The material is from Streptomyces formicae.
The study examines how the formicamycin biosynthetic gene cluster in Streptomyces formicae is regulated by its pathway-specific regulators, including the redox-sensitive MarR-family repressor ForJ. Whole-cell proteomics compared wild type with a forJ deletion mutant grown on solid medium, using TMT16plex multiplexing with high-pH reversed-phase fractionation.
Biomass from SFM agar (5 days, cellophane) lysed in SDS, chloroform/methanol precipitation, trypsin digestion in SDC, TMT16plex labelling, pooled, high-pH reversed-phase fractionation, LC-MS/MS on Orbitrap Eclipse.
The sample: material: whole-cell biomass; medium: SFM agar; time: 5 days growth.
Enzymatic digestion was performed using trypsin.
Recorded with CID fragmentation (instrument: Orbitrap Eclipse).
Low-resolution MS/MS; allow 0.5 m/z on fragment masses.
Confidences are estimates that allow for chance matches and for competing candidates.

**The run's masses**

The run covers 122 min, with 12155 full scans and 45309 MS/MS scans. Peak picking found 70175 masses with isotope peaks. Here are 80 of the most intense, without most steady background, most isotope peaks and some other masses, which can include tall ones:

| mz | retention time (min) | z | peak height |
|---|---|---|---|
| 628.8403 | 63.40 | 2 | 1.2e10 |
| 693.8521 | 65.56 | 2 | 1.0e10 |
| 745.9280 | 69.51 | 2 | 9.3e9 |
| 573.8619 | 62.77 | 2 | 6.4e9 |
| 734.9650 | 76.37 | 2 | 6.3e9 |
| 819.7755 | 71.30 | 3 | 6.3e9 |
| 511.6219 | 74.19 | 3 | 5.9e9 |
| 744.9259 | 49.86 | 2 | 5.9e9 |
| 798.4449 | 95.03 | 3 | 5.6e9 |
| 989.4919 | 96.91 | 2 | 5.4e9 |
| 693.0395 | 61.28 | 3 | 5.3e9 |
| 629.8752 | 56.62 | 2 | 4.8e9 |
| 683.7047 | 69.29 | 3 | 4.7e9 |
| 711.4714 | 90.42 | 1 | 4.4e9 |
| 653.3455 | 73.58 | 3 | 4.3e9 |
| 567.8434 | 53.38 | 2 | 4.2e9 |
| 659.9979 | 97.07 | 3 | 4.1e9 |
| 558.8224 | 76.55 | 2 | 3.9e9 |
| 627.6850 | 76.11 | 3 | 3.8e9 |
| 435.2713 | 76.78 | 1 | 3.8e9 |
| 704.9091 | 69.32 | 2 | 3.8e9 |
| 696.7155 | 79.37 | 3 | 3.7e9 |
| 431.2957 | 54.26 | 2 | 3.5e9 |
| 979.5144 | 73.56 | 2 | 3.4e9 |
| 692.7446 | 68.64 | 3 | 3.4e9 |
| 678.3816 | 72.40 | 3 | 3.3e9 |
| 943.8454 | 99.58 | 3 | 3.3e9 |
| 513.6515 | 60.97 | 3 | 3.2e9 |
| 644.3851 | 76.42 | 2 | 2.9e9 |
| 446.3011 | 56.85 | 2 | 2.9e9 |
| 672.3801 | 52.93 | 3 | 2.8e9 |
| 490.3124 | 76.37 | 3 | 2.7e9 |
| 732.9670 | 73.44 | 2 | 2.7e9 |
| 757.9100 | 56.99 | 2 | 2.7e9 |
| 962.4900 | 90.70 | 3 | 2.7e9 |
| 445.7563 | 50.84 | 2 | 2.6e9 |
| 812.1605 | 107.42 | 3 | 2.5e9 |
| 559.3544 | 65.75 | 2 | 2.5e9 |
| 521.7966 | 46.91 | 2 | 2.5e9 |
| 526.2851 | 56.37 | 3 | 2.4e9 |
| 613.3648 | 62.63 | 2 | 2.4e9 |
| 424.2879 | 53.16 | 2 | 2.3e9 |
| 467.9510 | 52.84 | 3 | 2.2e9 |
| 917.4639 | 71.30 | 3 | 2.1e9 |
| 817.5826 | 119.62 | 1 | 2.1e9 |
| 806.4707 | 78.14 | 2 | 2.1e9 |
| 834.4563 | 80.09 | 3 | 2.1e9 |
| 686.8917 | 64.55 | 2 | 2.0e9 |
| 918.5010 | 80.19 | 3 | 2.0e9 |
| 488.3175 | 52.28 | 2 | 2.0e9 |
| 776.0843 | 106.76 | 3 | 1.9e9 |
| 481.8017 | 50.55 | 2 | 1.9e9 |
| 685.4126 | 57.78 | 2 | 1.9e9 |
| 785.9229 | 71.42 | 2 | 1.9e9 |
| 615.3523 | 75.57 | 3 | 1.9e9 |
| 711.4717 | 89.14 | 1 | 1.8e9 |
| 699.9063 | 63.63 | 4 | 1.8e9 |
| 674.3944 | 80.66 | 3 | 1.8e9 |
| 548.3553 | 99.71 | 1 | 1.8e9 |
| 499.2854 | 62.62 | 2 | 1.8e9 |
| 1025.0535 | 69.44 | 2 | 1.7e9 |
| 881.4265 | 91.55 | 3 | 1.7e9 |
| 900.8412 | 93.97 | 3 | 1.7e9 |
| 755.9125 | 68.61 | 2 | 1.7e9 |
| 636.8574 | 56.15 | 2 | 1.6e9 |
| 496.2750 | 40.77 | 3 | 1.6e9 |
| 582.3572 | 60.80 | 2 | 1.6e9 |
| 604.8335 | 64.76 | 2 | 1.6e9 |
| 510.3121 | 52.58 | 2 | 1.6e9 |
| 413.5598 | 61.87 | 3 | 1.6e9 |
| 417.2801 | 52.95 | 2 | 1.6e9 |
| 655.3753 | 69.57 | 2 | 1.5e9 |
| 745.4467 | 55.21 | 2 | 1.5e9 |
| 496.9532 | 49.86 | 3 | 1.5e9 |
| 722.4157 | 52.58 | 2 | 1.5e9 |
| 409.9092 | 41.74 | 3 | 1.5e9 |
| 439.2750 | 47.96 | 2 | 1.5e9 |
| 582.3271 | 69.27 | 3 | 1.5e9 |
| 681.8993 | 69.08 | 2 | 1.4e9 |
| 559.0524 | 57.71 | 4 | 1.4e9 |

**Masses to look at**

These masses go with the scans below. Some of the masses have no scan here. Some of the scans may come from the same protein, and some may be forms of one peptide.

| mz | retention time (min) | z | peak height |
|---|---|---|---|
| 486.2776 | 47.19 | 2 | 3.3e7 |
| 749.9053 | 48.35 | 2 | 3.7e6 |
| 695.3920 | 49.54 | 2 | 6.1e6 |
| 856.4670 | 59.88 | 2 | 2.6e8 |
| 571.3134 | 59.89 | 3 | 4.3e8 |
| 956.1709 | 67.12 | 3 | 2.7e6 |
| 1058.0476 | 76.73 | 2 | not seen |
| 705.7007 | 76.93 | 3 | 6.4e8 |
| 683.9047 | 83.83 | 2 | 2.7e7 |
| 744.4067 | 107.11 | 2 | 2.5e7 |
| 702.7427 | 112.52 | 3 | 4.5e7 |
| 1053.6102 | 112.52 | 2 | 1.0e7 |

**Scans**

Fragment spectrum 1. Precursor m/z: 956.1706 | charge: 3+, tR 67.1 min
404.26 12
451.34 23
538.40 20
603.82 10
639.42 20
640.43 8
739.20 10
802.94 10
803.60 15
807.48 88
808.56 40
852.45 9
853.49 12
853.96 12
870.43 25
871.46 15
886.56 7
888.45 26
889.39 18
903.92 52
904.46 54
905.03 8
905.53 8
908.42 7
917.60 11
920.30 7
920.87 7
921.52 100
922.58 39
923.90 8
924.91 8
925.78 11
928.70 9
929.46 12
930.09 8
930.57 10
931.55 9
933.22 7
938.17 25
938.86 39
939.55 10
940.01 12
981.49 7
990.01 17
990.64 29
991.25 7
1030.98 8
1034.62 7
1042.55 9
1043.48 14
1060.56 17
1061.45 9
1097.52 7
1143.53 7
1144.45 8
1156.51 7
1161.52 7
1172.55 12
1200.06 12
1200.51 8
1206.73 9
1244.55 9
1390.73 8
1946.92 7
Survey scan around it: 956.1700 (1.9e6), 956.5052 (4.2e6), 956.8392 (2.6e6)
Possible identities:
- LTDDAGTTITATTGANGVATLNPATSK[TMTpro] (prob. 99%)
From: SD-repeat containing protein B domain-containing protein (KY5_0206c, A0A291Q152)
Peak annotations:
y5++: 404.26
y1: 451.34
y2: 538.40
y9++: 603.82
y3: 639.42
y3 13C: 640.43
y12++: 739.20
y14++: 802.94
y5: 807.48
y5 13C: 808.56
y15++: 853.49
b9-H2O: 870.43
b9-H2O 13C: 871.46
b9: 888.45
b9 13C: 889.39
y16++: 904.46
y6: 921.52
y6 13C: 922.58
y17++: 939.55
y18++: 990.01
b22++: 1030.98
y7: 1034.62
b11-H2O: 1042.55
b11-NH3: 1043.48
b11: 1060.56
b11 13C: 1061.45
y20++: 1097.52
b12-H2O: 1143.53
b12: 1161.52
b26-H2O++ or b26-NH3++: 1200.06
y9: 1206.73
b13-H2O: 1244.55
b15: 1390.73

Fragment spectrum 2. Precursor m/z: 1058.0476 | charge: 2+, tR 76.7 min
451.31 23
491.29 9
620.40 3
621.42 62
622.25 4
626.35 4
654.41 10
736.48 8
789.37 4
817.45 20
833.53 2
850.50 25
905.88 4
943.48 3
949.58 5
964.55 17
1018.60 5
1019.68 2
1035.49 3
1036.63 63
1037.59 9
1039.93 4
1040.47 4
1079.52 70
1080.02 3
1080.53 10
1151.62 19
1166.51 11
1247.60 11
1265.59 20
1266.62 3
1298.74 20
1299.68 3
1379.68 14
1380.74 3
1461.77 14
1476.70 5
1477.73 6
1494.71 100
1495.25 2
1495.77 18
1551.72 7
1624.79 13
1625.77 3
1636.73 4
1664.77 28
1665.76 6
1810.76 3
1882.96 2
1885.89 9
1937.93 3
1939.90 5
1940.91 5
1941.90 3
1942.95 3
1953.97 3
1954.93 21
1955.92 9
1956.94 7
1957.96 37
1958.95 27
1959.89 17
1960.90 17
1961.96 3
Possible identities:
- [TMTpro]-GEYYFDSVNDGLK[TMTpro] (prob. 99%)
From: SD-repeat containing protein B domain-containing protein (KY5_0206c, A0A291Q152)
Peak annotations:
y1: 451.31
b2: 491.29
y3: 621.42
y3 13C: 622.25
a3: 626.35
b3: 654.41
y4: 736.48
a4: 789.37
b4: 817.45
y5-NH3: 833.53
y5: 850.50
y6: 949.58
b5: 964.55
y7-H2O: 1018.60
y7: 1036.63
y7 13C: 1037.59
b6: 1079.52
y8: 1151.62
b7: 1166.51
b8-H2O: 1247.60
b8: 1265.59
b8 13C: 1266.62
y9: 1298.74
y9 13C: 1299.68
b9: 1379.68
b9 13C: 1380.74
y10: 1461.77
b10-H2O: 1476.70
b10-NH3: 1477.73
b10: 1494.71
b11: 1551.72
y11: 1624.79
y11 13C: 1625.77
a12: 1636.73
b12: 1664.77
b12 13C: 1665.76

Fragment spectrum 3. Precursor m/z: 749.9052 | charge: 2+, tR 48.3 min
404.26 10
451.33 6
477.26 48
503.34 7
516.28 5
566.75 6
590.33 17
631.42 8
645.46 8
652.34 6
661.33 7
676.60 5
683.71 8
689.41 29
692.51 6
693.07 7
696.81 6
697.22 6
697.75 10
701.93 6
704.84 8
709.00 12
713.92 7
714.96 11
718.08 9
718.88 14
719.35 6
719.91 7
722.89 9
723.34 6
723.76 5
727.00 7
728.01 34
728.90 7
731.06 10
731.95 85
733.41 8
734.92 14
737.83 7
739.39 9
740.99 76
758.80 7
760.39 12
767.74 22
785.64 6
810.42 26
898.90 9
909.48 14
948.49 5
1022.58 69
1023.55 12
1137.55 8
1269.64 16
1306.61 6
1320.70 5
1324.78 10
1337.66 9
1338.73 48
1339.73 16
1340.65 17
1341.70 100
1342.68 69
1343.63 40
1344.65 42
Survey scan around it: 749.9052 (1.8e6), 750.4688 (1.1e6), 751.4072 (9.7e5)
Possible identities:
- [TMTpro]-GDLVASTTTSSR (prob. 99%)
From: SD-repeat containing protein B domain-containing protein (KY5_0206c, A0A291Q152)
Peak annotations:
b2: 477.26
b3: 590.33
y6: 652.34
a4: 661.33
b4: 689.41
y7: 739.39
parent-H2O++: 740.99
b5: 760.39
y8: 810.42
y9: 909.48
b7: 948.49
y10: 1022.58
y10 13C: 1023.55
y11: 1137.55
b11-H2O: 1306.61
b11: 1324.78

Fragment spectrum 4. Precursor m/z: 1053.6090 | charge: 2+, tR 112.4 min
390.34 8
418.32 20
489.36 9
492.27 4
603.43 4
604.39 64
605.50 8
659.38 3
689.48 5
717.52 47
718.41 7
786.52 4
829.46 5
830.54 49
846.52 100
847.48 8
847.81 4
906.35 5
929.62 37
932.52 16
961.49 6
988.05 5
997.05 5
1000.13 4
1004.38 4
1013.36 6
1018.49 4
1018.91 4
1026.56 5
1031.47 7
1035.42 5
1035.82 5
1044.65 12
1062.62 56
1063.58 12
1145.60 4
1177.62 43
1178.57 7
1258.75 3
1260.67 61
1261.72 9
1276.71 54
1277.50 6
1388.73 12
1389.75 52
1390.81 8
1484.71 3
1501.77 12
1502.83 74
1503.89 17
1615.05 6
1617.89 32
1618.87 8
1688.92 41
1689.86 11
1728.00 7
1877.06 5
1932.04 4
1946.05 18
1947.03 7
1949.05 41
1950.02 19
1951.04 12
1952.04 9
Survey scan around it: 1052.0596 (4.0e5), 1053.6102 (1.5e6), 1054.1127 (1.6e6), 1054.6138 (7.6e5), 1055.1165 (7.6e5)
Possible identities:
- [TMTpro]-LADIIVDTDGALILGFR (prob. 99%)
From: SD-repeat containing protein B domain-containing protein (KY5_0206c, A0A291Q152)
Peak annotations:
a1: 390.34
b1: 418.32
b2: 489.36
y4: 492.27
b3: 604.39
a4: 689.48
b4: 717.52
y8-NH3: 829.46
b5: 830.54
y8: 846.52
y8 13C: 847.48
b6: 929.62
y9: 961.49
b7-H2O: 1026.56
b7: 1044.65
y10: 1062.62
y10 13C: 1063.58
b8: 1145.60
y11: 1177.62
y11 13C: 1178.57
y12-H2O: 1258.75
b9: 1260.67
b9 13C: 1261.72
y12: 1276.71
b11: 1388.73
y13: 1389.75
y13 13C: 1390.81
b12: 1501.77
y14: 1502.83
y14 13C: 1503.89
b13: 1615.05
y15: 1617.89
y15 13C: 1618.87
y16: 1688.92
y16 13C: 1689.86
b14: 1728.00
b16: 1932.04

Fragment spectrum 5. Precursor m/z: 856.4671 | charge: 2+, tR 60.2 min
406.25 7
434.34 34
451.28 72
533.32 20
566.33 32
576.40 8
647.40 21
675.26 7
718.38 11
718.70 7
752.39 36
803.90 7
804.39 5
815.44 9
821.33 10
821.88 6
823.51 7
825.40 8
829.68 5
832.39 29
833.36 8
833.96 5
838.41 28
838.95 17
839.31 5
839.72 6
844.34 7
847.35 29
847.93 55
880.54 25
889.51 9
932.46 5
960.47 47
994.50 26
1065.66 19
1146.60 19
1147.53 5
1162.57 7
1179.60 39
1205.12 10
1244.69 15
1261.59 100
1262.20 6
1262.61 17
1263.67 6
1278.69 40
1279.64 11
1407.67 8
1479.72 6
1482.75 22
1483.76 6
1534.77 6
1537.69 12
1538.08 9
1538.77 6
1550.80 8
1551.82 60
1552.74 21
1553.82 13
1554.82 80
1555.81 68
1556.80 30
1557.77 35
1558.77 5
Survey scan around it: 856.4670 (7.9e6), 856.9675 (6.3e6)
Possible identities:
- [TMTpro]-EVNANGAWDK[TMTpro] (prob. 99%)
From: SD-repeat containing protein B domain-containing protein (KY5_0206c, A0A291Q152)
Peak annotations:
a1: 406.25
b1: 434.34
y1: 451.28
b2: 533.32
y2: 566.33
b3: 647.40
b4: 718.38
y3: 752.39
a5: 804.39
b5-NH3: 815.44
y4: 823.51
b5: 832.39
b5 13C: 833.36
parent-H2O++: 847.93
y5: 880.54
b6: 889.51
a7: 932.46
b7: 960.47
y6: 994.50
y7: 1065.66
b8: 1146.60
b8 13C: 1147.53
y8-NH3: 1162.57
y8: 1179.60
b9: 1261.59
y9: 1278.69
y9 13C: 1279.64

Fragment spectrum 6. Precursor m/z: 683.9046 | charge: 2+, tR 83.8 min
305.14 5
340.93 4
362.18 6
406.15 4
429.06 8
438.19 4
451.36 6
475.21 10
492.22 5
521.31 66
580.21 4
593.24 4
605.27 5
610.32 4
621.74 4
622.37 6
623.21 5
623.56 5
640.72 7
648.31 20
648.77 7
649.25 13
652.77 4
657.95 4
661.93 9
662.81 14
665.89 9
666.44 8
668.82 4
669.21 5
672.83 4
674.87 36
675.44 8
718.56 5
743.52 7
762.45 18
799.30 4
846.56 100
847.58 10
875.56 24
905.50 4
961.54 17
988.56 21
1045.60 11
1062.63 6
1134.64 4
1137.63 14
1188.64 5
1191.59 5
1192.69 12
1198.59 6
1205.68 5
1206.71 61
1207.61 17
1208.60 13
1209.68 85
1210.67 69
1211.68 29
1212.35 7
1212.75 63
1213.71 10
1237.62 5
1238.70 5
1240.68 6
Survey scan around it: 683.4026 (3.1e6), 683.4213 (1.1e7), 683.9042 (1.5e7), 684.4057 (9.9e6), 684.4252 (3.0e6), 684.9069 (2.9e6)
Against scan 4, the neutral mass is about 739.41 Da lighter. Recurring here: scan 4's y4, y8 and y9. Moved by the same mass: that scan's b8 to 406.15 (b1 here), b9 to 521.31 (b2 here), b12 to 762.45 (b5 here), b13 to 875.56 (b6 here), b14 to 988.56 (b7 here).
Possible identities:
- [TMTpro]-TDGALILGFR (prob. 99%)
From: SD-repeat containing protein B domain-containing protein (KY5_0206c, A0A291Q152)
Peak annotations:
y2-NH3: 305.14
y3-NH3: 362.18
b1: 406.15
y4-NH3: 475.21
y4: 492.22
b2: 521.31
parent-H2O++: 674.87
y6: 718.56
b5: 762.45
y8: 846.56
y8 13C: 847.58
b6: 875.56
y9: 961.54
b7: 988.56
b8: 1045.60
b9: 1192.69

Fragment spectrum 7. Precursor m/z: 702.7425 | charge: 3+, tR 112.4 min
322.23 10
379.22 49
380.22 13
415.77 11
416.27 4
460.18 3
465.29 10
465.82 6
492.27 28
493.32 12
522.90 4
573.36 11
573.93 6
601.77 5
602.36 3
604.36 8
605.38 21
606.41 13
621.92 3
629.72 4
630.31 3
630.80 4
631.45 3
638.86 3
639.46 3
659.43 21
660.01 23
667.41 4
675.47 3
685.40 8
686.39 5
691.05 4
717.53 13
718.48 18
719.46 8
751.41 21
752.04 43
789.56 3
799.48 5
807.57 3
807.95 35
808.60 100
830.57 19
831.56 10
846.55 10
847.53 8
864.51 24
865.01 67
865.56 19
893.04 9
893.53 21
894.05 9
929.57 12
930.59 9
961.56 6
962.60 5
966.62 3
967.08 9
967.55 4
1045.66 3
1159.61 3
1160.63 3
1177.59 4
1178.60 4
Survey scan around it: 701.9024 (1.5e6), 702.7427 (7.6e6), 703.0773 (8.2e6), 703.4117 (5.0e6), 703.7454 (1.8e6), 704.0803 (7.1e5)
Same neutral mass as scan 4, in a different charge state and at about the same time. Recurring here: scan 4's b3, b4, b5, b6, y4, y8, y9 and y11.
Possible identities:
- [TMTpro]-LADIIVDTDGALILGFR (prob. 99%)
From: SD-repeat containing protein B domain-containing protein (KY5_0206c, A0A291Q152)
Peak annotations:
y2: 322.23
y3: 379.22
y3 13C: 380.22
b6++: 465.29
y4: 492.27
y4 13C: 493.32
b8++: 573.36
b3: 604.36
y5: 605.38
b9-H2O++: 621.92
y12++: 638.86
b10++: 659.43
b4: 717.53
y6: 718.48
y6 13C: 719.46
b12++: 751.41
y14++: 752.04
y7: 789.56
b13++: 807.95
b5: 830.57
b5 13C: 831.56
y8: 846.55
b14++: 864.51
b15++: 893.04
b6: 929.57
b6 13C: 930.59
y9: 961.56
b16++: 966.62
y11-H2O: 1159.61
y11-NH3: 1160.63
y11: 1177.59

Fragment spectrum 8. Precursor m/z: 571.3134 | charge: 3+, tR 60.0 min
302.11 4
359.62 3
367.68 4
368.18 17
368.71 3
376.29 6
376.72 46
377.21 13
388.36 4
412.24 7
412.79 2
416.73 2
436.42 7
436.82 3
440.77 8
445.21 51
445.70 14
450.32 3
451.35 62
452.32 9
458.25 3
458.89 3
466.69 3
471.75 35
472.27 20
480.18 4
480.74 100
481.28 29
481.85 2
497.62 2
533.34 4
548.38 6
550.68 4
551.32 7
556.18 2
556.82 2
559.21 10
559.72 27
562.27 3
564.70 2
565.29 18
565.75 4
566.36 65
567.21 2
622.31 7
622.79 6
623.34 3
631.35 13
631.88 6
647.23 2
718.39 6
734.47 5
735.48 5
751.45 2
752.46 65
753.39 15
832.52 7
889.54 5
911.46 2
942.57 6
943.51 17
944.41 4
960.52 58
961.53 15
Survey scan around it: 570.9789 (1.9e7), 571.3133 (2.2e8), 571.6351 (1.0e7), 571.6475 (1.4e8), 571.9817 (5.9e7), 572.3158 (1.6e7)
The same neutral mass as scan 5, at another charge and at about the same time. The peaks in common include that scan's b4, b5, b6, b7, y1, y2 and y3.
Possible identities:
- [TMTpro]-EVNANGAWDK[TMTpro] (prob. 99%)
From: SD-repeat containing protein B domain-containing protein (KY5_0206c, A0A291Q152)
Peak annotations:
y3++: 376.72
y5++: 440.77
b6++: 445.21
y1: 451.35
y1 13C: 452.32
b7-H2O++: 471.75
b7++: 480.74
y2-H2O: 548.38
y2: 566.36
y2 13C: 567.21
b4: 718.39
y3-H2O: 734.47
y3: 752.46
y3 13C: 753.39
b5: 832.52
b6: 889.54
b7-NH3: 943.51
b7-NH3 13C: 944.41
b7: 960.52
b7 13C: 961.53

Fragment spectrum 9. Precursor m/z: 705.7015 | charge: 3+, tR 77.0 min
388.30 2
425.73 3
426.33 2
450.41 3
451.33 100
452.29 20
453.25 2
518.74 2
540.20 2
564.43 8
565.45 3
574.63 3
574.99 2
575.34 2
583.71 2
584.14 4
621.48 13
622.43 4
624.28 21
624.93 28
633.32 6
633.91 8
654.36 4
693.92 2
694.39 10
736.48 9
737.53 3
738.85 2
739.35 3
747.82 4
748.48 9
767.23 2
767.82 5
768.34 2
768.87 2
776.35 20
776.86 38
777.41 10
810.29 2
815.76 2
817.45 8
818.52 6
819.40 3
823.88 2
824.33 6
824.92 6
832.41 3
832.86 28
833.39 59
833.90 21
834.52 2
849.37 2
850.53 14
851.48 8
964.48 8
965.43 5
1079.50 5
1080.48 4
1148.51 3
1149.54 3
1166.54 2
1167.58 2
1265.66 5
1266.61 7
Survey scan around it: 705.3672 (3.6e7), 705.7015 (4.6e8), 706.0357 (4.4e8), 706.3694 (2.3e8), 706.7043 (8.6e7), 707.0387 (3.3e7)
Same neutral mass as scan 2, in a different charge state and at about the same time. Recurring here: that scan's b5, b6, b7, b8, y1, y3, y4 and y5.
Possible identities:
- [TMTpro]-GEYYFDSVNDGLK[TMTpro] (prob. 99%)
From: SD-repeat containing protein B domain-containing protein (KY5_0206c, A0A291Q152)
Peak annotations:
y5++: 425.73
y1: 451.33
y1 13C: 452.29
y7++: 518.74
y2: 564.43
y2 13C: 565.45
y3: 621.48
y3 13C: 622.43
b8-H2O++: 624.28
b8++: 633.32
b3: 654.36
y4: 736.48
y4 13C: 737.53
b10++: 747.82
b11++: 776.35
b4: 817.45
b12-H2O++: 823.88
b12++: 833.39
y5: 850.53
y5 13C: 851.48
b5: 964.48
b5 13C: 965.43
b6: 1079.50
b6 13C: 1080.48
b7-H2O: 1148.51
b7: 1166.54
b7 13C: 1167.58
b8: 1265.66

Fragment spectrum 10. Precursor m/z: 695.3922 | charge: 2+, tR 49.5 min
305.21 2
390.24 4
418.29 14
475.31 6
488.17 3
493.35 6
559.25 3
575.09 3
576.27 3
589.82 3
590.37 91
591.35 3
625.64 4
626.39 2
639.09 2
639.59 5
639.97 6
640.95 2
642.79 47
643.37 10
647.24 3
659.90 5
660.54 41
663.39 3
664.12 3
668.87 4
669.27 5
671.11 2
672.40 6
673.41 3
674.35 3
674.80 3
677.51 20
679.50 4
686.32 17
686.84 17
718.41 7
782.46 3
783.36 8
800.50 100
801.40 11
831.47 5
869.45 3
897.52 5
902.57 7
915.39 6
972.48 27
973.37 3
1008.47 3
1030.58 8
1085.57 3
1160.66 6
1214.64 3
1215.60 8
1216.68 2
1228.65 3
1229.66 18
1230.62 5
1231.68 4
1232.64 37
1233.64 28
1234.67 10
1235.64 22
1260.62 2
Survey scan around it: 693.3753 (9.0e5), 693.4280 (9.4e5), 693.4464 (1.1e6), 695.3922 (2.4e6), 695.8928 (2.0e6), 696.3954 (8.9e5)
Possible identities:
- [TMTpro]-LGDQLAQGQR (prob. 99%)
From: SD-repeat containing protein B domain-containing protein (KY5_0206c, A0A291Q152)
Peak annotations:
a1: 390.24
b1: 418.29
b2: 475.31
y4: 488.17
y5: 559.25
b3: 590.37
b3 13C: 591.35
y6: 672.40
y6 13C: 673.41
parent-H2O++: 686.32
b4: 718.41
y7-H2O: 782.46
y7-NH3: 783.36
y7: 800.50
y7 13C: 801.40
b5: 831.47
y8-H2O: 897.52
b6: 902.57
y8: 915.39
y9: 972.48
y9 13C: 973.37
b7: 1030.58
b9: 1215.60
b9 13C: 1216.68

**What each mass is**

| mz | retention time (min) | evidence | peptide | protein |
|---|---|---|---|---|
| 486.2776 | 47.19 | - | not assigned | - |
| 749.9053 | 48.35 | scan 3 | [TMTpro]-GDLVASTTTSSR | SD-repeat containing protein B domain-containing protein (A0A291Q152) |
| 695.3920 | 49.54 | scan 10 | [TMTpro]-LGDQLAQGQR | SD-repeat containing protein B domain-containing protein (A0A291Q152) |
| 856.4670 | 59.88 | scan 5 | [TMTpro]-EVNANGAWDK[TMTpro] | SD-repeat containing protein B domain-containing protein (A0A291Q152) |
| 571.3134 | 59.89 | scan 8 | [TMTpro]-EVNANGAWDK[TMTpro] | SD-repeat containing protein B domain-containing protein (A0A291Q152) |
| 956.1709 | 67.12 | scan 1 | LTDDAGTTITATTGANGVATLNPATSK[TMTpro] | SD-repeat containing protein B domain-containing protein (A0A291Q152) |
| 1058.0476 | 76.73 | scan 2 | [TMTpro]-GEYYFDSVNDGLK[TMTpro] | SD-repeat containing protein B domain-containing protein (A0A291Q152) |
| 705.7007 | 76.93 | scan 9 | [TMTpro]-GEYYFDSVNDGLK[TMTpro] | SD-repeat containing protein B domain-containing protein (A0A291Q152) |
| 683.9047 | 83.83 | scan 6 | [TMTpro]-TDGALILGFR | SD-repeat containing protein B domain-containing protein (A0A291Q152) |
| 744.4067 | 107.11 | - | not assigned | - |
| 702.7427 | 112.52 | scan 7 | [TMTpro]-LADIIVDTDGALILGFR | SD-repeat containing protein B domain-containing protein (A0A291Q152) |
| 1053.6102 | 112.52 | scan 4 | [TMTpro]-LADIIVDTDGALILGFR | SD-repeat containing protein B domain-containing protein (A0A291Q152) |

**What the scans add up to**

- Scans 1, 2, 3, 4, 5, 6, 7, 8, 9 and 10: 7 peptides of SD-repeat containing protein B domain-containing protein (KY5_0206c, A0A291Q152). These scans cover residues 57-66, 79-105, 446-462, 465-474 and 637-661 of its 953 residues.